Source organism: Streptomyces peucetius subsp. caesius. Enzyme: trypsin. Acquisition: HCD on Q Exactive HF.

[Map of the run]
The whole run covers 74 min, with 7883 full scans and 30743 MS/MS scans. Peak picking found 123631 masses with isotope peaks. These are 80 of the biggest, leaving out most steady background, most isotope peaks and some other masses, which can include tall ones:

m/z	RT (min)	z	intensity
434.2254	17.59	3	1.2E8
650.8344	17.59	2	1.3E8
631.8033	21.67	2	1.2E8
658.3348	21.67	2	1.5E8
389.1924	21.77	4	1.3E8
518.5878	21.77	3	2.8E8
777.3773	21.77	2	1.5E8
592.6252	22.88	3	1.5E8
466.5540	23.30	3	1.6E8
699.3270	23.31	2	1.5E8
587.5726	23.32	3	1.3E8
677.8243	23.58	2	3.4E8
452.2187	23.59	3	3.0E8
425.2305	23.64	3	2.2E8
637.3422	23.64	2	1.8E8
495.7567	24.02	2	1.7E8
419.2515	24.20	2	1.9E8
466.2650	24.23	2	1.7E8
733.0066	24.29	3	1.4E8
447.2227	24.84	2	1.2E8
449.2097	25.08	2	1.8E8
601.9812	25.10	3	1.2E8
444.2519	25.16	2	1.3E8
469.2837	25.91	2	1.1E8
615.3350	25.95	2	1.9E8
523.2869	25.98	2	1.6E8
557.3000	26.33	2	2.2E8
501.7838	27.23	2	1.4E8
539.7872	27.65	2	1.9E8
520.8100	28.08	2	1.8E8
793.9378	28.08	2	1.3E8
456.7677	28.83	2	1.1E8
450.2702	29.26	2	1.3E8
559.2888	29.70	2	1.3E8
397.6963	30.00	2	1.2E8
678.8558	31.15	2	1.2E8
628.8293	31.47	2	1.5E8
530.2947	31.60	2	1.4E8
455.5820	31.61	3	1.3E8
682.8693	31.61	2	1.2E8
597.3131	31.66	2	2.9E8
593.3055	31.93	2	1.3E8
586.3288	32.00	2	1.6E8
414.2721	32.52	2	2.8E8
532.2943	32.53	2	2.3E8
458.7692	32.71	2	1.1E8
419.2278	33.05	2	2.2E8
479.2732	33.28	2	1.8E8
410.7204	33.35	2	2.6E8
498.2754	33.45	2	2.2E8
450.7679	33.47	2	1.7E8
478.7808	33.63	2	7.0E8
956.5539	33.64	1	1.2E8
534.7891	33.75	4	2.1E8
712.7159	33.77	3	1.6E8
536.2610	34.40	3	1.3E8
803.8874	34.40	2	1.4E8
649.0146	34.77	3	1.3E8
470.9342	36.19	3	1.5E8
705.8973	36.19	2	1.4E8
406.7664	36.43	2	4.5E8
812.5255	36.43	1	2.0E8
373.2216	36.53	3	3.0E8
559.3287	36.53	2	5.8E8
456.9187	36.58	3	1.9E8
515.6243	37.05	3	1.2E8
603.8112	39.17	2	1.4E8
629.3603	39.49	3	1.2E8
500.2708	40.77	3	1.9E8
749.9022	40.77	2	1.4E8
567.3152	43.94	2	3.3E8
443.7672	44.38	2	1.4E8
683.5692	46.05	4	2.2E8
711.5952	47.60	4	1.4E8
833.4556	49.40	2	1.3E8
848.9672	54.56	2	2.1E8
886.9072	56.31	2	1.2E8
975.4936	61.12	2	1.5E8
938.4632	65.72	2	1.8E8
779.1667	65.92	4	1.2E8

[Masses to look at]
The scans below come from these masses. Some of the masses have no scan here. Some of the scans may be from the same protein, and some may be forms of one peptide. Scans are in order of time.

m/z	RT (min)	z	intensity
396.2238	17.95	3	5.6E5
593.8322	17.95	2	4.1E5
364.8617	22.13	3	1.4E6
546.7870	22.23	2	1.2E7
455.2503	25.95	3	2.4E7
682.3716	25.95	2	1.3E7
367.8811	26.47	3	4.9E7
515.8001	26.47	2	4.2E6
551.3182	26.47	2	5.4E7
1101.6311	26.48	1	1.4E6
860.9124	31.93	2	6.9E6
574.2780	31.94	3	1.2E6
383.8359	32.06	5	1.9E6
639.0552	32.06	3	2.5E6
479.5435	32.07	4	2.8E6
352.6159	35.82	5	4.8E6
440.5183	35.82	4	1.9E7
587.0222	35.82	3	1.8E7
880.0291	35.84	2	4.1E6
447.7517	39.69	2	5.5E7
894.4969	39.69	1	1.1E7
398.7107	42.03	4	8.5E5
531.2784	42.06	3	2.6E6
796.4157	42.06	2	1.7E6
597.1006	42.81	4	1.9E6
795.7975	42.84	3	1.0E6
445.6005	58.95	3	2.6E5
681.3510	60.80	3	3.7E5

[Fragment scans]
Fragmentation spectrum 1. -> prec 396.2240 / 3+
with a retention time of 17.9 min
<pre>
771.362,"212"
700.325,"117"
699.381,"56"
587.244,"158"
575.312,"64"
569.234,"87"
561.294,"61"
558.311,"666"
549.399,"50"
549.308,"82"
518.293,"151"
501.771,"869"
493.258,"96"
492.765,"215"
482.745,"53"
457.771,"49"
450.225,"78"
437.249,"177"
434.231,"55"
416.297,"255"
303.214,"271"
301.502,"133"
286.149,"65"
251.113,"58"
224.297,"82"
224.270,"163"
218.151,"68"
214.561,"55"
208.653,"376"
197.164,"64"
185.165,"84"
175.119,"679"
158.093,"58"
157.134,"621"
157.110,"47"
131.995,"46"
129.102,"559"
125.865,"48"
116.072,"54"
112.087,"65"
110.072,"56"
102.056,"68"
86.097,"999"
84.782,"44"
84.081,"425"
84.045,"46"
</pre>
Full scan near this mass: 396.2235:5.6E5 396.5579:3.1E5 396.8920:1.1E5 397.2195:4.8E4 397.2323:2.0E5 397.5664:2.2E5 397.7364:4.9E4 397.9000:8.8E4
Leading candidate: ALEREGDLKR
Confidence: very strong, 99%
Fragment annotation:
<pre>
771.362,"212" b7
700.325,"117" ?
699.381,"56" y6-H2O
587.244,"158" ?
575.312,"64" ?
569.234,"87" ?
561.294,"61" ?
558.311,"666" y9²⁺
549.399,"50" ?
549.308,"82" y9-H2O²⁺
518.293,"151" ?
501.771,"869" y8²⁺
493.258,"96" y8-NH3²⁺
492.765,"215" y8-H2O²⁺
482.745,"53" ?
457.771,"49" ?
450.225,"78" ?
437.249,"177" y7²⁺
434.231,"55" ?
416.297,"255" y3
303.214,"271" y2
301.502,"133" ?
286.149,"65" internal-ER
251.113,"58" ?
224.297,"82" ?
224.270,"163" ?
218.151,"68" ?
214.561,"55" ?
208.653,"376" y3²⁺
197.164,"64" ?
185.165,"84" ?
175.119,"679" y1
158.093,"58" y1-NH3
157.134,"621" a2
157.110,"47" y1-H2O
131.995,"46" ?
129.102,"559" ?
125.865,"48" ?
116.072,"54" ?
112.087,"65" immonium R-NH3
110.072,"56" ?
102.056,"68" immonium E
86.097,"999" immonium L/I
84.782,"44" ?
84.081,"425" immonium K-NH3
84.045,"46" immonium E-H2O
</pre>

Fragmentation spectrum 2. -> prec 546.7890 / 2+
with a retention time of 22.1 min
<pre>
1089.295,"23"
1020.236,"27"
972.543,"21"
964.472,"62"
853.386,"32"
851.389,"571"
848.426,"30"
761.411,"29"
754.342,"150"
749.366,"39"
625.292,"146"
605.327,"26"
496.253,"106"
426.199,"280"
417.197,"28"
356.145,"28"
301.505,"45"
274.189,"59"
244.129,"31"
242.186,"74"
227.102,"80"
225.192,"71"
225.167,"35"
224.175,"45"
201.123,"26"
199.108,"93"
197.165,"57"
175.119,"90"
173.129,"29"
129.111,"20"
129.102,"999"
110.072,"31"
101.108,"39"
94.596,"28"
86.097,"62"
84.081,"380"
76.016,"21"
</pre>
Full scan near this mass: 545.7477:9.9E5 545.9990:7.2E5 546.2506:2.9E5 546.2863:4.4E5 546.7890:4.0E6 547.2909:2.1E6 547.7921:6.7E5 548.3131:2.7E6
Leading candidate: KLPEEGYTR
Confidence: very strong, 99%
Fragment annotation:
<pre>
1089.295,"23" ?
1020.236,"27" ?
972.543,"21" ?
964.472,"62" y8
853.386,"32" ?
851.389,"571" y7
848.426,"30" ?
761.411,"29" ?
754.342,"150" y6
749.366,"39" ?
625.292,"146" y5
605.327,"26" ?
496.253,"106" y4
426.199,"280" y7²⁺
417.197,"28" y7-H2O²⁺
356.145,"28" internal-PEE
301.505,"45" ?
274.189,"59" ?
244.129,"31" ?
242.186,"74" b2
227.102,"80" internal-PE
225.192,"71" ?
225.167,"35" ?
224.175,"45" b2-H2O
201.123,"26" ?
199.108,"93" internal-PE-CO
197.165,"57" ?
175.119,"90" y1
173.129,"29" ?
129.111,"20" ?
129.102,"999" ?
110.072,"31" ?
101.108,"39" a1
94.596,"28" ?
86.097,"62" immonium L/I
84.081,"380" immonium K-NH3
76.016,"21" ?
</pre>

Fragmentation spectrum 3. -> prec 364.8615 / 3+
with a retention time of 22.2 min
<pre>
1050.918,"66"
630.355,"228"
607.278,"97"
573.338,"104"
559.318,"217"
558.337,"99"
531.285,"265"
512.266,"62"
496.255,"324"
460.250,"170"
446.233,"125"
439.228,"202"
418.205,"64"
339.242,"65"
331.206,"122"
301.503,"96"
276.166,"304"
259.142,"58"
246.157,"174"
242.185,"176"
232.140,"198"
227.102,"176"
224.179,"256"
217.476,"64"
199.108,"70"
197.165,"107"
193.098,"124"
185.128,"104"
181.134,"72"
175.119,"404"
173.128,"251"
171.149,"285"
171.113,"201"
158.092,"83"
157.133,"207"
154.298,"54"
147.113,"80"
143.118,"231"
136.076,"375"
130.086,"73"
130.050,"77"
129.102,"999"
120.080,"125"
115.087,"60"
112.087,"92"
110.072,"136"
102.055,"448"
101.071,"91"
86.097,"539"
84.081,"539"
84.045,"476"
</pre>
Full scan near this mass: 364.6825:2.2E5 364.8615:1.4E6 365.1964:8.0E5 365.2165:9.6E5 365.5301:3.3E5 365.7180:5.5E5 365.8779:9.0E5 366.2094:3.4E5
The same neutral mass as scan 2, at another charge and at about the same time. Shared peaks include that scan's b2, y1 and y4.
Leading candidate: KLPEEGYTR
Confidence: very strong, 99%
Fragment annotation:
<pre>
1050.918,"66" ?
630.355,"228" ?
607.278,"97" y5-H2O
573.338,"104" ?
559.318,"217" ?
558.337,"99" ?
531.285,"265" ?
512.266,"62" ?
496.255,"324" y4
460.250,"170" ?
446.233,"125" ?
439.228,"202" y3
418.205,"64" ?
339.242,"65" b3
331.206,"122" ?
301.503,"96" ?
276.166,"304" y2
259.142,"58" y2-NH3
246.157,"174" ?
242.185,"176" b2
232.140,"198" ?
227.102,"176" ?
224.179,"256" b2-H2O
217.476,"64" ?
199.108,"70" ?
197.165,"107" ?
193.098,"124" ?
185.128,"104" ?
181.134,"72" ?
175.119,"404" y1
173.128,"251" ?
171.149,"285" ?
171.113,"201" ?
158.092,"83" y1-NH3
157.133,"207" ?
154.298,"54" ?
147.113,"80" ?
143.118,"231" ?
136.076,"375" immonium Y
130.086,"73" ?
130.050,"77" ?
129.102,"999" ?
120.080,"125" ?
115.087,"60" ?
112.087,"92" immonium R-NH3
110.072,"136" ?
102.055,"448" immonium E
101.071,"91" ?
86.097,"539" immonium L/I
84.081,"539" immonium K-NH3
84.045,"476" immonium E-H2O
</pre>

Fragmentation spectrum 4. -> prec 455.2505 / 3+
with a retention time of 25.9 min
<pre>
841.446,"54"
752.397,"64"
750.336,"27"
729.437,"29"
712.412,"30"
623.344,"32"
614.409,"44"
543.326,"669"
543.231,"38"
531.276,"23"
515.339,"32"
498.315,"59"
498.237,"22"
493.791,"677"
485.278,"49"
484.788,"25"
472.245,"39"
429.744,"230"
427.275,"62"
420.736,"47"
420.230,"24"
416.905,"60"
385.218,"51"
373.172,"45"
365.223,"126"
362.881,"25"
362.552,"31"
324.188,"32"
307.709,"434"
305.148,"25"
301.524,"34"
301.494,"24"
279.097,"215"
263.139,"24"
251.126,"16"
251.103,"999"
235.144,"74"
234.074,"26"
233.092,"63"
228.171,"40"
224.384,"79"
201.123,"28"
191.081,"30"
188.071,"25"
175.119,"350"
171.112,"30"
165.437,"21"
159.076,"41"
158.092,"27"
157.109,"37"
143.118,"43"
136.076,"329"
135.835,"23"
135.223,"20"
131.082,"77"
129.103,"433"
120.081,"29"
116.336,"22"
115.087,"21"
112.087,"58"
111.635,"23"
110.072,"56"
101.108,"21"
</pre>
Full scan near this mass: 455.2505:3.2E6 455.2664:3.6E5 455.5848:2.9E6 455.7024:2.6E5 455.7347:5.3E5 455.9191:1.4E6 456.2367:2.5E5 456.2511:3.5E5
Leading candidate: DYVKEDVAIRR
Confidence: very strong, 99%
Fragment annotation:
<pre>
841.446,"54" y7-NH3
752.397,"64" ?
750.336,"27" b6
729.437,"29" y6
712.412,"30" y6-NH3
623.344,"32" ?
614.409,"44" y5
543.326,"669" y9²⁺
543.231,"38" ?
531.276,"23" ?
515.339,"32" y4
498.315,"59" y4-NH3
498.237,"22" ?
493.791,"677" y8²⁺
485.278,"49" y8-NH3²⁺
484.788,"25" y8-H2O²⁺
472.245,"39" ?
429.744,"230" y7²⁺
427.275,"62" y3-NH3
420.736,"47" y7-H2O²⁺
420.230,"24" ?
416.905,"60" y10³⁺
385.218,"51" ?
373.172,"45" internal-KED
365.223,"126" y6²⁺
362.881,"25" ?
362.552,"31" y9³⁺
324.188,"32" ?
307.709,"434" y5²⁺
305.148,"25" ?
301.524,"34" ?
301.494,"24" ?
279.097,"215" b2
263.139,"24" internal-YV
251.126,"16" ?
251.103,"999" a2
235.144,"74" internal-YV-CO
234.074,"26" ?
233.092,"63" ?
228.171,"40" internal-VK
224.384,"79" ?
201.123,"28" ?
191.081,"30" ?
188.071,"25" ?
175.119,"350" y1
171.112,"30" internal-VA
165.437,"21" ?
159.076,"41" ?
158.092,"27" y1-NH3
157.109,"37" y1-H2O
143.118,"43" internal-VA-CO
136.076,"329" immonium Y
135.835,"23" ?
135.223,"20" ?
131.082,"77" ?
129.103,"433" ?
120.081,"29" ?
116.336,"22" ?
115.087,"21" ?
112.087,"58" immonium R-NH3
111.635,"23" ?
110.072,"56" ?
101.108,"21" immonium K
</pre>

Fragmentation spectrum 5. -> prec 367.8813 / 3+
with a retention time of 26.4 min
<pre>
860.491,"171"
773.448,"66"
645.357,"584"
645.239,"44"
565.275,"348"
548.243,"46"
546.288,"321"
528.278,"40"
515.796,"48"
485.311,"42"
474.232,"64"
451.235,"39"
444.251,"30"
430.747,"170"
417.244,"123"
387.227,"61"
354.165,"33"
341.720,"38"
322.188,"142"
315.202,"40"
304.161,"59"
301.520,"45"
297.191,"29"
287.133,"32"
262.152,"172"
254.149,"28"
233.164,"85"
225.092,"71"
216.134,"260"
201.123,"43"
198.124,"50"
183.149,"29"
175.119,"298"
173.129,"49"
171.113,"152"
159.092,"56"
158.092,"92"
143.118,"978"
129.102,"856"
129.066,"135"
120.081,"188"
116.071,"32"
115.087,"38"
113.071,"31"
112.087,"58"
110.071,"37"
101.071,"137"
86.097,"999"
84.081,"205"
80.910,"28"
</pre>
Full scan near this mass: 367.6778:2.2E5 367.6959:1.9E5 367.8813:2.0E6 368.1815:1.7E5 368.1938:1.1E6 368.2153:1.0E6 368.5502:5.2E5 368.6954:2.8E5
Leading candidate: AGISKVEIER
Confidence: very strong, 99%
Fragment annotation:
<pre>
860.491,"171" y7
773.448,"66" y6
645.357,"584" y5
645.239,"44" ?
565.275,"348" ?
548.243,"46" ?
546.288,"321" y4
528.278,"40" y4-H2O
515.796,"48" y9²⁺
485.311,"42" ?
474.232,"64" ?
451.235,"39" ?
444.251,"30" ?
430.747,"170" y7²⁺
417.244,"123" y3
387.227,"61" y6²⁺
354.165,"33" ?
341.720,"38" ?
322.188,"142" ?
315.202,"40" internal-SKV
304.161,"59" y2
301.520,"45" ?
297.191,"29" internal-SKV-H2O
287.133,"32" y2-NH3
262.152,"172" ?
254.149,"28" ?
233.164,"85" ?
225.092,"71" ?
216.134,"260" internal-SK
201.123,"43" internal-IS
198.124,"50" internal-SK-H2O
183.149,"29" ?
175.119,"298" y1
173.129,"49" internal-IS-CO
171.113,"152" internal-GI
159.092,"56" ?
158.092,"92" y1-NH3
143.118,"978" internal-GI-CO
129.102,"856" ?
129.066,"135" b2
120.081,"188" ?
116.071,"32" ?
115.087,"38" ?
113.071,"31" ?
112.087,"58" immonium R-NH3
110.071,"37" ?
101.071,"137" a2
86.097,"999" immonium L/I
84.081,"205" immonium K-NH3
80.910,"28" ?
</pre>

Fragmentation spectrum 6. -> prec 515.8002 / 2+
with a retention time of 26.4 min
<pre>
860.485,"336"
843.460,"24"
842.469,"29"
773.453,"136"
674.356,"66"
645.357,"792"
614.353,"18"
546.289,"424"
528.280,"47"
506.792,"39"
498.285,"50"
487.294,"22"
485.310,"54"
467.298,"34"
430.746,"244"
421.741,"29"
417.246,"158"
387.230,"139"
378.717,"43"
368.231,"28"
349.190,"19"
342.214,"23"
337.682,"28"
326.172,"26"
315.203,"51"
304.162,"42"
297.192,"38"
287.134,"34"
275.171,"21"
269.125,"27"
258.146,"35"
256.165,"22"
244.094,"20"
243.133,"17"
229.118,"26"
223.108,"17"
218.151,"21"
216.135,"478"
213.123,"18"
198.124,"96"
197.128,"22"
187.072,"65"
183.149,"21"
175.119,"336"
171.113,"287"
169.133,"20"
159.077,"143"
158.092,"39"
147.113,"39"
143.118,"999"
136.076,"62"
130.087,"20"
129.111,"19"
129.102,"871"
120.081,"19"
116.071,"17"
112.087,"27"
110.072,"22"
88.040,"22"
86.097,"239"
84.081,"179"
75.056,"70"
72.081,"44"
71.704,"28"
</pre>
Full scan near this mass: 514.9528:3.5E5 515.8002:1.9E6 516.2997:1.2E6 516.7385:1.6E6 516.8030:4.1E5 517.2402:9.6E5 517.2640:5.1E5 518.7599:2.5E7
Against scan 5, this peptide measures about 71.04 Da lighter. The two peak together, so the shorter may have broken off the longer in the ion source. The peaks in common include that scan's y2, y3, y4, y5, y6, y6²⁺, y7 and y7²⁺.
Leading candidate: GISKVEIER
Confidence: very strong, 99%
Fragment annotation:
<pre>
860.485,"336" y7
843.460,"24" y7-NH3
842.469,"29" y7-H2O
773.453,"136" y6
674.356,"66" ?
645.357,"792" y5
614.353,"18" b6
546.289,"424" y4
528.280,"47" y4-H2O
506.792,"39" precursor-H2O²⁺
498.285,"50" ?
487.294,"22" ?
485.310,"54" b5
467.298,"34" b5-H2O
430.746,"244" y7²⁺
421.741,"29" y7-H2O²⁺
417.246,"158" y3
387.230,"139" y6²⁺
378.717,"43" y6-NH3²⁺
368.231,"28" b4-H2O
349.190,"19" ?
342.214,"23" ?
337.682,"28" ?
326.172,"26" ?
315.203,"51" internal-SKV
304.162,"42" y2
297.192,"38" internal-SKV-H2O
287.134,"34" y2-NH3
275.171,"21" ?
269.125,"27" ?
258.146,"35" b3
256.165,"22" ?
244.094,"20" ?
243.133,"17" internal-EI
229.118,"26" internal-VE
223.108,"17" ?
218.151,"21" ?
216.135,"478" internal-SK
213.123,"18" ?
198.124,"96" internal-SK-H2O
197.128,"22" ?
187.072,"65" ?
183.149,"21" ?
175.119,"336" y1
171.113,"287" b2
169.133,"20" ?
159.077,"143" ?
158.092,"39" y1-NH3
147.113,"39" ?
143.118,"999" a2
136.076,"62" ?
130.087,"20" ?
129.111,"19" ?
129.102,"871" ?
120.081,"19" ?
116.071,"17" ?
112.087,"27" immonium R-NH3
110.072,"22" ?
88.040,"22" ?
86.097,"239" immonium L/I
84.081,"179" immonium K-NH3
75.056,"70" ?
72.081,"44" immonium V
71.704,"28" ?
</pre>

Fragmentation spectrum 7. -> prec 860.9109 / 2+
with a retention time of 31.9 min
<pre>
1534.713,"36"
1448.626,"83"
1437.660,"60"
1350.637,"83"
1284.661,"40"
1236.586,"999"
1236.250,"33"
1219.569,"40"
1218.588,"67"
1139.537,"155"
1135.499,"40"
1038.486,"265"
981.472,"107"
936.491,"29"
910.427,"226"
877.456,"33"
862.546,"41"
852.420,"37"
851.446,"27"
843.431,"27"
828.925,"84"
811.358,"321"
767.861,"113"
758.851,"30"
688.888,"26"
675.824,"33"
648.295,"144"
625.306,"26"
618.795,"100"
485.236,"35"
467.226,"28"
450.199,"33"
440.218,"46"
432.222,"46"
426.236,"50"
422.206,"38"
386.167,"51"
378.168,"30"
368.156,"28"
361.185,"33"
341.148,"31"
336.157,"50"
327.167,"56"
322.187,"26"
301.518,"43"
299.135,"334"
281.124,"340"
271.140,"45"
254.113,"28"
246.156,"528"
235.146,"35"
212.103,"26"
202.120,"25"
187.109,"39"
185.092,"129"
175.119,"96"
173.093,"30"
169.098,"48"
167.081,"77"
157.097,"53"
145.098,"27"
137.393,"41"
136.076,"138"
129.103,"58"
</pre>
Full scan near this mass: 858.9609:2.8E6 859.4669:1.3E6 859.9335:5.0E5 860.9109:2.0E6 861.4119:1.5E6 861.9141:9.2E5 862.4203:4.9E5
Leading candidate: VSPSNPTGAVYSEADAR
Confidence: very strong, 99%
Fragment annotation:
<pre>
1534.713,"36" y15
1448.626,"83" ?
1437.660,"60" y14
1350.637,"83" y13
1284.661,"40" ?
1236.586,"999" y12
1236.250,"33" ?
1219.569,"40" y12-NH3
1218.588,"67" ?
1139.537,"155" y11
1135.499,"40" ?
1038.486,"265" y10
981.472,"107" y9
936.491,"29" ?
910.427,"226" y8
877.456,"33" ?
862.546,"41" ?
852.420,"37" ?
851.446,"27" ?
843.431,"27" ?
828.925,"84" ?
811.358,"321" y7
767.861,"113" y15²⁺
758.851,"30" y15-H2O²⁺
688.888,"26" ?
675.824,"33" y13²⁺
648.295,"144" y6
625.306,"26" ?
618.795,"100" y12²⁺
485.236,"35" b5
467.226,"28" b5-H2O
450.199,"33" ?
440.218,"46" ?
432.222,"46" y4
426.236,"50" internal-PTGAV
422.206,"38" ?
386.167,"51" internal-SPSN
378.168,"30" ?
368.156,"28" ?
361.185,"33" y3
341.148,"31" ?
336.157,"50" ?
327.167,"56" internal-PTGA
322.187,"26" ?
301.518,"43" ?
299.135,"334" internal-PSN
281.124,"340" internal-PSN-H2O
271.140,"45" ?
254.113,"28" ?
246.156,"528" y2
235.146,"35" ?
212.103,"26" internal-NP
202.120,"25" ?
187.109,"39" b2
185.092,"129" internal-SP
175.119,"96" y1
173.093,"30" ?
169.098,"48" b2-H2O
167.081,"77" internal-SP-H2O
157.097,"53" internal-SP-CO
145.098,"27" ?
137.393,"41" ?
136.076,"138" immonium Y
129.103,"58" ?
</pre>

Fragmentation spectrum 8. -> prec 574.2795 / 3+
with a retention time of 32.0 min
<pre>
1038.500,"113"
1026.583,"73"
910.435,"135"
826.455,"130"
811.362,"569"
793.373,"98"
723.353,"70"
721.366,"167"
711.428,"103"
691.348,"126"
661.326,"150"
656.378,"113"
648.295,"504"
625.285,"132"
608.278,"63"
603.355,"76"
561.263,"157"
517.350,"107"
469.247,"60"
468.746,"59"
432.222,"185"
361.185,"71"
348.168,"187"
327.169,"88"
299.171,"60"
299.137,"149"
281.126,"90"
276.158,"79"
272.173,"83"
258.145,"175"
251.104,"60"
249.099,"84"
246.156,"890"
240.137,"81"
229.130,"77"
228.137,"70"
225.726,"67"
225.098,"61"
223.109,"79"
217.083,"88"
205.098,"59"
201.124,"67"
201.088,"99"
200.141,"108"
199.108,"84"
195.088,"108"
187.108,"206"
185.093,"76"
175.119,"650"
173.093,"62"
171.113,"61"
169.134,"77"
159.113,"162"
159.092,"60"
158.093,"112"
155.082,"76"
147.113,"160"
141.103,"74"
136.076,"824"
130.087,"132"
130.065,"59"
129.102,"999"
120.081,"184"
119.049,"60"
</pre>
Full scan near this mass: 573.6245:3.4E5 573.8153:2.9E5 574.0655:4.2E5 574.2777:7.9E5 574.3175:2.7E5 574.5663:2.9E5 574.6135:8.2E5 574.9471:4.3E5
The same neutral mass as scan 7, in a different charge state and at about the same time. Shared peaks include scan 7's y1, y2, y3, y4, y6, y7, y8 and y10.
Leading candidate: VSPSNPTGAVYSEADAR
Confidence: very strong, 99%
Fragment annotation:
<pre>
1038.500,"113" y10
1026.583,"73" ?
910.435,"135" y8
826.455,"130" ?
811.362,"569" y7
793.373,"98" ?
723.353,"70" ?
721.366,"167" ?
711.428,"103" ?
691.348,"126" ?
661.326,"150" ?
656.378,"113" ?
648.295,"504" y6
625.285,"132" ?
608.278,"63" ?
603.355,"76" ?
561.263,"157" y5
517.350,"107" ?
469.247,"60" ?
468.746,"59" ?
432.222,"185" y4
361.185,"71" y3
348.168,"187" ?
327.169,"88" internal-PTGA
299.171,"60" ?
299.137,"149" internal-PSN
281.126,"90" internal-PSN-H2O
276.158,"79" ?
272.173,"83" ?
258.145,"175" ?
251.104,"60" internal-YS
249.099,"84" ?
246.156,"890" y2
240.137,"81" ?
229.130,"77" y2-NH3
228.137,"70" internal-GAV
225.726,"67" ?
225.098,"61" ?
223.109,"79" internal-YS-CO
217.083,"88" internal-SE
205.098,"59" ?
201.124,"67" ?
201.088,"99" internal-EA
200.141,"108" ?
199.108,"84" internal-PT
195.088,"108" ?
187.108,"206" b2
185.093,"76" internal-SP
175.119,"650" y1
173.093,"62" internal-EA-CO
171.113,"61" internal-AV
169.134,"77" ?
159.113,"162" a2
159.092,"60" ?
158.093,"112" y1-NH3
155.082,"76" ?
147.113,"160" ?
141.103,"74" ?
136.076,"824" immonium Y
130.087,"132" ?
130.065,"59" ?
129.102,"999" ?
120.081,"184" ?
119.049,"60" ?
</pre>

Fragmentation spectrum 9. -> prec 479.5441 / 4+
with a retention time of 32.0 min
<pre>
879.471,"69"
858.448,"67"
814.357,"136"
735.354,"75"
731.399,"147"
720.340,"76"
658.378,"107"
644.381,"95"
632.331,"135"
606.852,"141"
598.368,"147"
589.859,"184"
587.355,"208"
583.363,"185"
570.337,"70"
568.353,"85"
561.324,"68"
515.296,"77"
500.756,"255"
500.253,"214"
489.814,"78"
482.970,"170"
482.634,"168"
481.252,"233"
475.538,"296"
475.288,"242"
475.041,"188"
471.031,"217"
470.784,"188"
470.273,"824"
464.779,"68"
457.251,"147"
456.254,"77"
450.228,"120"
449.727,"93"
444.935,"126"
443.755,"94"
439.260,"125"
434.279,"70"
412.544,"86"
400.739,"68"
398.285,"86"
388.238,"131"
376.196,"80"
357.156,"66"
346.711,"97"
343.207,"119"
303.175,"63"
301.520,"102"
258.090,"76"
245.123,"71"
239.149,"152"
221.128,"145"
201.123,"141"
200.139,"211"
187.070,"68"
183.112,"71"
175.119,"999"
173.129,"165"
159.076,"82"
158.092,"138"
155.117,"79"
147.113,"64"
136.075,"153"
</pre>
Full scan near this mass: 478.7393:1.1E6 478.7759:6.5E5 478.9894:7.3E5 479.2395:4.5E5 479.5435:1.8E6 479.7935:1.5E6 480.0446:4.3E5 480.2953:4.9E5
Leading candidate: VRVDIHTARPGIVIGRR
Confidence: strong, 90%
Fragment annotation:
<pre>
879.471,"69" ?
858.448,"67" ?
814.357,"136" ?
735.354,"75" ?
731.399,"147" ?
720.340,"76" ?
658.378,"107" b12²⁺
644.381,"95" ?
632.331,"135" ?
606.852,"141" ?
598.368,"147" y11²⁺
589.859,"184" y11-NH3²⁺
587.355,"208" ?
583.363,"185" b5
570.337,"70" ?
568.353,"85" ?
561.324,"68" ?
515.296,"77" ?
500.756,"255" ?
500.253,"214" ?
489.814,"78" ?
482.970,"170" y13³⁺ isotope
482.634,"168" y13³⁺
481.252,"233" ?
475.538,"296" precursor-NH3⁴⁺ isotope
475.288,"242" precursor-NH3⁴⁺
475.041,"188" precursor-H2O⁴⁺
471.031,"217" ?
470.784,"188" ?
470.273,"824" b4
464.779,"68" ?
457.251,"147" ?
456.254,"77" ?
450.228,"120" ?
449.727,"93" ?
444.935,"126" y12³⁺
443.755,"94" ?
439.260,"125" b12³⁺
434.279,"70" y8²⁺
412.544,"86" ?
400.739,"68" ?
398.285,"86" ?
388.238,"131" y3
376.196,"80" ?
357.156,"66" ?
346.711,"97" ?
343.207,"119" ?
303.175,"63" ?
301.520,"102" ?
258.090,"76" ?
245.123,"71" ?
239.149,"152" b2-NH3
221.128,"145" ?
201.123,"141" ?
200.139,"211" ?
187.070,"68" ?
183.112,"71" ?
175.119,"999" y1
173.129,"165" ?
159.076,"82" ?
158.092,"138" y1-NH3
155.117,"79" ?
147.113,"64" ?
136.075,"153" ?
</pre>

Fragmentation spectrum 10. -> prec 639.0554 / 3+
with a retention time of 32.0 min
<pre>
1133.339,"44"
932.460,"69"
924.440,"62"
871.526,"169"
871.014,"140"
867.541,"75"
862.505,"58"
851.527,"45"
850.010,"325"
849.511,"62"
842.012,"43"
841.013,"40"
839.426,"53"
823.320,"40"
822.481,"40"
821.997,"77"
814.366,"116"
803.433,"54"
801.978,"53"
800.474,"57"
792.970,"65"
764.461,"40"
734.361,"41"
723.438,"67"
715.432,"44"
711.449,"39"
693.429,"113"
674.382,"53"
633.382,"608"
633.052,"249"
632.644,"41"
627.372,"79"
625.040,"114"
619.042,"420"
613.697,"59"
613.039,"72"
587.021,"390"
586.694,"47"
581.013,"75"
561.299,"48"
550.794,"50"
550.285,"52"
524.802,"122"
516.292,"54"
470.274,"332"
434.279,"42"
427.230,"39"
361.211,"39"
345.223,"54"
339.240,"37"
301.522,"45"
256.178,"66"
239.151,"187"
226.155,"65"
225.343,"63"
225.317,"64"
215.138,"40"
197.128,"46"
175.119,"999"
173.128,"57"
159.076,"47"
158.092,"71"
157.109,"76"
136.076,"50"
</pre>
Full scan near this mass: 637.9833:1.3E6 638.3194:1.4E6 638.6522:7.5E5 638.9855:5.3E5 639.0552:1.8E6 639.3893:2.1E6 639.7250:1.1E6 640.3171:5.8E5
Same neutral mass as scan 9, in a different charge state and at about the same time. Shared peaks include that scan's b4, y1 and y8²⁺.
Leading candidate: VRVDIHTARPGIVIGRR
Confidence: strong, 90%
Fragment annotation:
<pre>
1133.339,"44" ?
932.460,"69" ?
924.440,"62" ?
871.526,"169" ?
871.014,"140" b16²⁺
867.541,"75" y8
862.505,"58" b16-NH3²⁺
851.527,"45" ?
850.010,"325" ?
849.511,"62" ?
842.012,"43" ?
841.013,"40" ?
839.426,"53" ?
823.320,"40" ?
822.481,"40" ?
821.997,"77" ?
814.366,"116" ?
803.433,"54" ?
801.978,"53" ?
800.474,"57" ?
792.970,"65" b15²⁺
764.461,"40" b14²⁺
734.361,"41" ?
723.438,"67" y13²⁺
715.432,"44" ?
711.449,"39" ?
693.429,"113" ?
674.382,"53" ?
633.382,"608" precursor-NH3³⁺
633.052,"249" precursor-H2O³⁺
632.644,"41" ?
627.372,"79" ?
625.040,"114" ?
619.042,"420" ?
613.697,"59" ?
613.039,"72" ?
587.021,"390" ?
586.694,"47" ?
581.013,"75" ?
561.299,"48" ?
550.794,"50" ?
550.285,"52" ?
524.802,"122" b9²⁺
516.292,"54" b9-NH3²⁺
470.274,"332" b4
434.279,"42" y8²⁺
427.230,"39" ?
361.211,"39" ?
345.223,"54" ?
339.240,"37" ?
301.522,"45" ?
256.178,"66" b2
239.151,"187" b2-NH3
226.155,"65" ?
225.343,"63" ?
225.317,"64" ?
215.138,"40" ?
197.128,"46" ?
175.119,"999" y1
173.128,"57" ?
159.076,"47" ?
158.092,"71" y1-NH3
157.109,"76" y1-H2O
136.076,"50" ?
</pre>

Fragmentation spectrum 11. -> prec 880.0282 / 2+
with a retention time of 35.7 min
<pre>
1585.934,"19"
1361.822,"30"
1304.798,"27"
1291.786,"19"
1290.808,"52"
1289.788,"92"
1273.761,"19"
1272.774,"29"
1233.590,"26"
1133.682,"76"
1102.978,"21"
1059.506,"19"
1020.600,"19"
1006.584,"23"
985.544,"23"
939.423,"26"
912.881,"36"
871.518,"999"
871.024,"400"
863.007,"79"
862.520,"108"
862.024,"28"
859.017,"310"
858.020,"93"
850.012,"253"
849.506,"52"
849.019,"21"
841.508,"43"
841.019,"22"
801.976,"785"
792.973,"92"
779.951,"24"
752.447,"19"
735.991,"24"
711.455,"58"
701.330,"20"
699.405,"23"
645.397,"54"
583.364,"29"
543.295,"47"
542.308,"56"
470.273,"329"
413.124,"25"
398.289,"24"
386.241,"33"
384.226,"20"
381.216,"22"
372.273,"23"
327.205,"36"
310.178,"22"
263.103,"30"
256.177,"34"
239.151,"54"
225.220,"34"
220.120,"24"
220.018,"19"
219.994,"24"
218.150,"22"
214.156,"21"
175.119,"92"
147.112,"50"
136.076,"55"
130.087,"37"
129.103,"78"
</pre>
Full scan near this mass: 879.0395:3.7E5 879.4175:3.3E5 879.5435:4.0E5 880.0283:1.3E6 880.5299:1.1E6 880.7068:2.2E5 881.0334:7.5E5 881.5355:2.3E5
Compared with scan 10, this peptide measures about 156.10 Da lighter. Recurring here: scan 10's b2, b4, b15²⁺ and y1. Moved by the same mass, divided by the ion's charge: scan 10's y8 to 711.455 (y7 here), y13²⁺ to 645.397 (y12²⁺ here).
Leading candidate: VRVDIHTARPGIVIGR
Confidence: strong, 90%
Fragment annotation:
<pre>
1585.934,"19" ?
1361.822,"30" ?
1304.798,"27" ?
1291.786,"19" ?
1290.808,"52" ?
1289.788,"92" y12
1273.761,"19" ?
1272.774,"29" y12-NH3
1233.590,"26" ?
1133.682,"76" ?
1102.978,"21" ?
1059.506,"19" ?
1020.600,"19" ?
1006.584,"23" ?
985.544,"23" ?
939.423,"26" ?
912.881,"36" ?
871.518,"999" precursor-NH3²⁺
871.024,"400" precursor-H2O²⁺
863.007,"79" ?
862.520,"108" ?
862.024,"28" ?
859.017,"310" ?
858.020,"93" ?
850.012,"253" ?
849.506,"52" ?
849.019,"21" ?
841.508,"43" ?
841.019,"22" ?
801.976,"785" ?
792.973,"92" b15²⁺
779.951,"24" ?
752.447,"19" y14²⁺
735.991,"24" ?
711.455,"58" y7
701.330,"20" ?
699.405,"23" b13-NH3²⁺
645.397,"54" y12²⁺
583.364,"29" b5
543.295,"47" ?
542.308,"56" ?
470.273,"329" b4
413.124,"25" ?
398.289,"24" ?
386.241,"33" ?
384.226,"20" ?
381.216,"22" ?
372.273,"23" ?
327.205,"36" ?
310.178,"22" ?
263.103,"30" ?
256.177,"34" b2
239.151,"54" b2-NH3
225.220,"34" ?
220.120,"24" ?
220.018,"19" ?
219.994,"24" ?
218.150,"22" ?
214.156,"21" ?
175.119,"92" y1
147.112,"50" ?
136.076,"55" ?
130.087,"37" ?
129.103,"78" ?
</pre>

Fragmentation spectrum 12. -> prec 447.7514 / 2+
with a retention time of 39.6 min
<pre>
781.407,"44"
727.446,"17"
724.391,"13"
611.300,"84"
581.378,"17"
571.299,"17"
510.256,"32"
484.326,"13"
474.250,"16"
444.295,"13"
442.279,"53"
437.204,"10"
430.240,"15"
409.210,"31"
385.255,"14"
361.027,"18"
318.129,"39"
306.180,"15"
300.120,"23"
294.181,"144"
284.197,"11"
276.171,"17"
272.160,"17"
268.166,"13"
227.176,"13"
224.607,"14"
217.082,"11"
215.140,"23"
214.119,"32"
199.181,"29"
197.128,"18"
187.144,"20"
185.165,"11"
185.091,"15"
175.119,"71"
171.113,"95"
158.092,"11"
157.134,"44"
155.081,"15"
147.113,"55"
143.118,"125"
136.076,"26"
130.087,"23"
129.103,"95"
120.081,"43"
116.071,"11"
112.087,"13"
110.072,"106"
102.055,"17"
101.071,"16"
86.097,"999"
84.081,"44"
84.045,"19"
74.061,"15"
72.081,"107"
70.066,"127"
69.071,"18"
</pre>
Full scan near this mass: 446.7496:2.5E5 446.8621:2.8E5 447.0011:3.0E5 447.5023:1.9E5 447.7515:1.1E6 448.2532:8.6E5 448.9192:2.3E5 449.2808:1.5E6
Leading candidate: LGITTDFK
Confidence: very strong, 99%
Fragment annotation:
<pre>
781.407,"44" y7
727.446,"17" ?
724.391,"13" y6
611.300,"84" y5
581.378,"17" ?
571.299,"17" ?
510.256,"32" y4
484.326,"13" ?
474.250,"16" ?
444.295,"13" ?
442.279,"53" ?
437.204,"10" ?
430.240,"15" ?
409.210,"31" y3
385.255,"14" ?
361.027,"18" ?
318.129,"39" internal-TTD
306.180,"15" ?
300.120,"23" internal-TTD-H2O
294.181,"144" y2
284.197,"11" b3
276.171,"17" y2-H2O
272.160,"17" internal-GIT
268.166,"13" ?
227.176,"13" ?
224.607,"14" ?
217.082,"11" internal-TD
215.140,"23" internal-IT
214.119,"32" ?
199.181,"29" ?
197.128,"18" internal-IT-H2O
187.144,"20" internal-IT-CO
185.165,"11" ?
185.091,"15" ?
175.119,"71" ?
171.113,"95" b2
158.092,"11" ?
157.134,"44" ?
155.081,"15" ?
147.113,"55" y1
143.118,"125" a2
136.076,"26" ?
130.087,"23" y1-NH3
129.103,"95" y1-H2O
120.081,"43" immonium F
116.071,"11" ?
112.087,"13" ?
110.072,"106" ?
102.055,"17" ?
101.071,"16" ?
86.097,"999" immonium L/I
84.081,"44" immonium K-NH3
84.045,"19" ?
74.061,"15" immonium T
72.081,"107" ?
70.066,"127" ?
69.071,"18" ?
</pre>

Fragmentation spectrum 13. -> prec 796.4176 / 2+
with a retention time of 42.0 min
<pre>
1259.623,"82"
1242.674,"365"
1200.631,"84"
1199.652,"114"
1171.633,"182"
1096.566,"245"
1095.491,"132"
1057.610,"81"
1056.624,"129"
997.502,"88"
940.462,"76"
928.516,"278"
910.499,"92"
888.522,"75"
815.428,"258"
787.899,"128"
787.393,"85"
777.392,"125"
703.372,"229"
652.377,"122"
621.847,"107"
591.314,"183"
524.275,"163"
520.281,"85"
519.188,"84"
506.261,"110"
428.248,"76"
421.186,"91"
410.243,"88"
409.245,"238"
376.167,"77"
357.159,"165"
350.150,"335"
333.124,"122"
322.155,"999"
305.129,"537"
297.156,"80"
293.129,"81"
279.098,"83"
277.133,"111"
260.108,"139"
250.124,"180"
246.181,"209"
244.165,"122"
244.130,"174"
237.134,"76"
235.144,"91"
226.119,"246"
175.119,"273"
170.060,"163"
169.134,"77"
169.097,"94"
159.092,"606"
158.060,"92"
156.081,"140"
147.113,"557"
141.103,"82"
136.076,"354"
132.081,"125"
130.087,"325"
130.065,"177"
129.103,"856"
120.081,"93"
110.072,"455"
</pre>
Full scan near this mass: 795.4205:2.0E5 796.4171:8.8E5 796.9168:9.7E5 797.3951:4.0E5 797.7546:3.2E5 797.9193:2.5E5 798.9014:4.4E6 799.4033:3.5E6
Leading candidate: WYADKLYKDYVK
Confidence: very strong, 99%
Fragment annotation:
<pre>
1259.623,"82" ?
1242.674,"365" y10
1200.631,"84" ?
1199.652,"114" ?
1171.633,"182" y9
1096.566,"245" ?
1095.491,"132" ?
1057.610,"81" ?
1056.624,"129" y8
997.502,"88" ?
940.462,"76" b7
928.516,"278" y7
910.499,"92" y7-H2O
888.522,"75" ?
815.428,"258" y6
787.899,"128" precursor-NH3²⁺
787.393,"85" ?
777.392,"125" b6
703.372,"229" y11²⁺
652.377,"122" ?
621.847,"107" y10²⁺
591.314,"183" ?
524.275,"163" y4
520.281,"85" internal-DKLY
519.188,"84" ?
506.261,"110" y4-H2O
428.248,"76" internal-ADKL
421.186,"91" b3
410.243,"88" ?
409.245,"238" y3
376.167,"77" ?
357.159,"165" ?
350.150,"335" b2
333.124,"122" ?
322.155,"999" a2
305.129,"537" ?
297.156,"80" ?
293.129,"81" ?
279.098,"83" internal-DY
277.133,"111" ?
260.108,"139" ?
250.124,"180" ?
246.181,"209" y2
244.165,"122" ?
244.130,"174" internal-DK
237.134,"76" ?
235.144,"91" ?
226.119,"246" ?
175.119,"273" ?
170.060,"163" ?
169.134,"77" ?
169.097,"94" ?
159.092,"606" immonium W
158.060,"92" ?
156.081,"140" ?
147.113,"557" y1
141.103,"82" ?
136.076,"354" immonium Y
132.081,"125" ?
130.087,"325" y1-NH3
130.065,"177" ?
129.103,"856" y1-H2O
120.081,"93" ?
110.072,"455" ?
</pre>

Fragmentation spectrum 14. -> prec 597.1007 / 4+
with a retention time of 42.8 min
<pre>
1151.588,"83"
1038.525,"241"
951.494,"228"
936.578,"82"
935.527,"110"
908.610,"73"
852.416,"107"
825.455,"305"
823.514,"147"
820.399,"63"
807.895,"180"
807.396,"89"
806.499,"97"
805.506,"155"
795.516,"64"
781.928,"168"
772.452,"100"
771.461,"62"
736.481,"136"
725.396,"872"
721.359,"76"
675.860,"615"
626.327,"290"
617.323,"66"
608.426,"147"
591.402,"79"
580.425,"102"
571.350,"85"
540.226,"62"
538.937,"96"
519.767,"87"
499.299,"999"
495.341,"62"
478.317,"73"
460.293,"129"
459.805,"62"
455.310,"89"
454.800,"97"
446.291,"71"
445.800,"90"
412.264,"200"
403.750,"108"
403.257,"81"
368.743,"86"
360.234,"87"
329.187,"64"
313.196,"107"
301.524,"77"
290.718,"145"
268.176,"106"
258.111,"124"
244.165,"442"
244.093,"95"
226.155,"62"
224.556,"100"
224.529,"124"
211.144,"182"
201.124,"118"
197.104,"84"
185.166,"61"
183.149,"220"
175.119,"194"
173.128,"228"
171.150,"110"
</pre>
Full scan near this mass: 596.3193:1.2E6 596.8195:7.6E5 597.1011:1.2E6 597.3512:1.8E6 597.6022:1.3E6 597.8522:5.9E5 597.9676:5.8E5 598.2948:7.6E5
Leading candidate: KRPLLQSIVVGRPPTEDGPLGR
Confidence: strong, 90%
Fragment annotation:
<pre>
1151.588,"83" ?
1038.525,"241" y10
951.494,"228" ?
936.578,"82" ?
935.527,"110" b17-NH3²⁺
908.610,"73" ?
852.416,"107" ?
825.455,"305" y16²⁺
823.514,"147" b7
820.399,"63" ?
807.895,"180" ?
807.396,"89" ?
806.499,"97" ?
805.506,"155" b7-H2O
795.516,"64" a7
781.928,"168" ?
772.452,"100" ?
771.461,"62" ?
736.481,"136" b6
725.396,"872" y14²⁺
721.359,"76" ?
675.860,"615" y13²⁺
626.327,"290" y12²⁺
617.323,"66" y12-H2O²⁺
608.426,"147" b5
591.402,"79" b5-NH3
580.425,"102" ?
571.350,"85" ?
540.226,"62" ?
538.937,"96" ?
519.767,"87" y10²⁺
499.299,"999" y5
495.341,"62" b4
478.317,"73" b4-NH3
460.293,"129" b8-NH3²⁺
459.805,"62" ?
455.310,"89" ?
454.800,"97" ?
446.291,"71" ?
445.800,"90" ?
412.264,"200" b7²⁺
403.750,"108" b7-NH3²⁺
403.257,"81" b7-H2O²⁺
368.743,"86" b6²⁺
360.234,"87" b6-NH3²⁺
329.187,"64" ?
313.196,"107" internal-VGR
301.524,"77" ?
290.718,"145" ?
268.176,"106" b2-NH3
258.111,"124" ?
244.165,"442" ?
244.093,"95" ?
226.155,"62" ?
224.556,"100" ?
224.529,"124" ?
211.144,"182" internal-PL
201.124,"118" internal-SI
197.104,"84" ?
185.166,"61" ?
183.149,"220" internal-PL-CO
175.119,"194" y1
173.128,"228" internal-SI-CO
171.150,"110" ?
</pre>

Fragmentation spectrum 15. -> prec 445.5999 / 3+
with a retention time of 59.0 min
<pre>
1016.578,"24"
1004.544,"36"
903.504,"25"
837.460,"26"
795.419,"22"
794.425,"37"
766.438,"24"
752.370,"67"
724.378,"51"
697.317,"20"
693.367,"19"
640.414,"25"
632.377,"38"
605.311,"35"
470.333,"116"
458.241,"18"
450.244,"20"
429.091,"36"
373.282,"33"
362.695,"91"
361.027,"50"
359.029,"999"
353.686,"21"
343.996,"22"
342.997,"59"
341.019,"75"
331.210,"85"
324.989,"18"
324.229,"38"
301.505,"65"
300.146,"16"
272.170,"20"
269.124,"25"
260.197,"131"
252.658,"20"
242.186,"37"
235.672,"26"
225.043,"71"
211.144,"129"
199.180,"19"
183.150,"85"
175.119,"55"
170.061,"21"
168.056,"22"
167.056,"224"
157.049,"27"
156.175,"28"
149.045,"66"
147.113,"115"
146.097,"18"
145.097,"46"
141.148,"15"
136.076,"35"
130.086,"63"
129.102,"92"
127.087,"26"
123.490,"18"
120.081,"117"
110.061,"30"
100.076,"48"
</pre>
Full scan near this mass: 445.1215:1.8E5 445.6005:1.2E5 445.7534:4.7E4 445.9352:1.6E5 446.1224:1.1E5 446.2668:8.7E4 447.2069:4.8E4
Leading candidate: ATERFFLPLLK
Confidence: very strong, 99%
Fragment annotation:
<pre>
1016.578,"24" ?
1004.544,"36" ?
903.504,"25" ?
837.460,"26" ?
795.419,"22" ?
794.425,"37" ?
766.438,"24" ?
752.370,"67" b6
724.378,"51" a6
697.317,"20" ?
693.367,"19" ?
640.414,"25" ?
632.377,"38" y10²⁺
605.311,"35" b5
470.333,"116" y4
458.241,"18" b4
450.244,"20" ?
429.091,"36" ?
373.282,"33" y3
362.695,"91" ?
361.027,"50" ?
359.029,"999" ?
353.686,"21" ?
343.996,"22" ?
342.997,"59" ?
341.019,"75" ?
331.210,"85" ?
324.989,"18" ?
324.229,"38" internal-LPL
301.505,"65" ?
300.146,"16" ?
272.170,"20" ?
269.124,"25" ?
260.197,"131" y2
252.658,"20" ?
242.186,"37" y2-H2O
235.672,"26" y4²⁺
225.043,"71" ?
211.144,"129" ?
199.180,"19" ?
183.150,"85" ?
175.119,"55" ?
170.061,"21" ?
168.056,"22" ?
167.056,"224" ?
157.049,"27" ?
156.175,"28" ?
149.045,"66" ?
147.113,"115" y1
146.097,"18" ?
145.097,"46" a2
141.148,"15" ?
136.076,"35" ?
130.086,"63" y1-NH3
129.102,"92" y1-H2O
127.087,"26" ?
123.490,"18" ?
120.081,"117" immonium F
110.061,"30" ?
100.076,"48" ?
</pre>

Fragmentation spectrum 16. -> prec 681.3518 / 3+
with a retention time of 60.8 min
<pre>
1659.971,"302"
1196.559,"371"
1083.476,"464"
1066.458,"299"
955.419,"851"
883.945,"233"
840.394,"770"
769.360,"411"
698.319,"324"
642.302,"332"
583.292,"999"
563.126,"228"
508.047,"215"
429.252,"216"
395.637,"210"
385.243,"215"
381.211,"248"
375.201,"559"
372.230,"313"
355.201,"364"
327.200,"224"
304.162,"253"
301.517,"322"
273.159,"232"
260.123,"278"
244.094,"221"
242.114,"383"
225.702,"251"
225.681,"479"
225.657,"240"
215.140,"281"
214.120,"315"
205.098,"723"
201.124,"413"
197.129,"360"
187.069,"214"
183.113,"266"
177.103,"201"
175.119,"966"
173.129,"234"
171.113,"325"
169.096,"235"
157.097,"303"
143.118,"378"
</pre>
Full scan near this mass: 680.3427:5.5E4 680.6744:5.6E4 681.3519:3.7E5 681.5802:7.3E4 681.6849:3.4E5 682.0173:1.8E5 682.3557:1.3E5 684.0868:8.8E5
Leading candidate: FGVGLLTASLQDAADHAAER
Confidence: very strong, 99%
Fragment annotation:
<pre>
1659.971,"302" ?
1196.559,"371" y11
1083.476,"464" y10
1066.458,"299" y10-NH3
955.419,"851" y9
883.945,"233" ?
840.394,"770" y8
769.360,"411" y7
698.319,"324" y6
642.302,"332" y12²⁺
583.292,"999" y5
563.126,"228" ?
508.047,"215" ?
429.252,"216" ?
395.637,"210" ?
385.243,"215" internal-GLLT
381.211,"248" ?
375.201,"559" y3
372.230,"313" ?
355.201,"364" ?
327.200,"224" internal-GVGL
304.162,"253" b3
301.517,"322" ?
273.159,"232" ?
260.123,"278" internal-TAS
244.094,"221" internal-QD
242.114,"383" internal-TAS-H2O
225.702,"251" ?
225.681,"479" ?
225.657,"240" ?
215.140,"281" internal-LT
214.120,"315" internal-GVG
205.098,"723" b2
201.124,"413" internal-SL
197.129,"360" internal-LT-H2O
187.069,"214" internal-DA
183.113,"266" internal-SL-H2O
177.103,"201" a2
175.119,"966" y1
173.129,"234" internal-SL-CO
171.113,"325" internal-GL
169.096,"235" ?
157.097,"303" internal-GV
143.118,"378" internal-GL-CO
</pre>

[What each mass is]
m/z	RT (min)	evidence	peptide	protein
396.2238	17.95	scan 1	ALEREGDLKR	Menaquinone biosynthesis decarboxylase (A0ABY6IAH6)
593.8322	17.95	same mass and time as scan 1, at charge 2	ALEREGDLKR	Menaquinone biosynthesis decarboxylase (A0ABY6IAH6)
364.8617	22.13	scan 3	KLPEEGYTR	Menaquinone biosynthesis decarboxylase (A0ABY6IAH6)
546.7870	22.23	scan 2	KLPEEGYTR	Menaquinone biosynthesis decarboxylase (A0ABY6IAH6)
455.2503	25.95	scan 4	DYVKEDVAIRR	rpsC
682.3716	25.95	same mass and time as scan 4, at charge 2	DYVKEDVAIRR	rpsC
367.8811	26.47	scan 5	AGISKVEIER	rpsC
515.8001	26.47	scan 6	GISKVEIER	rpsC
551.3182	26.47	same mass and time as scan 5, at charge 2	AGISKVEIER	rpsC
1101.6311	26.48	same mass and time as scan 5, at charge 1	AGISKVEIER	rpsC
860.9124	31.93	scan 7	VSPSNPTGAVYSEADAR	-
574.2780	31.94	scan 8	VSPSNPTGAVYSEADAR	-
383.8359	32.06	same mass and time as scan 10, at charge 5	VRVDIHTARPGIVIGRR	rpsC
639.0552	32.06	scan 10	VRVDIHTARPGIVIGRR	rpsC
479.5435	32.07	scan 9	VRVDIHTARPGIVIGRR	rpsC
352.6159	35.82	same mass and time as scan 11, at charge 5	VRVDIHTARPGIVIGR	rpsC
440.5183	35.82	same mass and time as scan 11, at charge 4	VRVDIHTARPGIVIGR	rpsC
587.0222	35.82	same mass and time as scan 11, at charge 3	VRVDIHTARPGIVIGR	rpsC
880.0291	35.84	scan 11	VRVDIHTARPGIVIGR	rpsC
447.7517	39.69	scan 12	LGITTDFK	rpsC
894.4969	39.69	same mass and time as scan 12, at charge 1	LGITTDFK	rpsC
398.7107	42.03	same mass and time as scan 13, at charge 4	WYADKLYKDYVK	rpsC
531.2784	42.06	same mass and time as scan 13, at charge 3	WYADKLYKDYVK	rpsC
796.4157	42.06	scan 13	WYADKLYKDYVK	rpsC
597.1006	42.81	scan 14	KRPLLQSIVVGRPPTEDGPLGR	Menaquinone biosynthesis decarboxylase (A0ABY6IAH6)
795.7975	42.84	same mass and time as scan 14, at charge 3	KRPLLQSIVVGRPPTEDGPLGR	Menaquinone biosynthesis decarboxylase (A0ABY6IAH6)
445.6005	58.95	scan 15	ATERFFLPLLK	Menaquinone biosynthesis decarboxylase (A0ABY6IAH6)
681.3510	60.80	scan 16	FGVGLLTASLQDAADHAAER	-

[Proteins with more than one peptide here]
- Scans 1, 2, 3, 14 and 15: 4 peptides of Menaquinone biosynthesis decarboxylase (OGH68_21035, A0ABY6IAH6). These scans cover residues 12-21, 305-337 and 448-456 of its 483 residues.
- Scans 4, 5, 6, 9, 10, 11, 12 and 13: 7 peptides of Small ribosomal subunit protein uS3 (rpsC, A0ABY6ID65). These scans cover residues 12-19, 22-40, 49-58 and 63-79 of its 276 residues.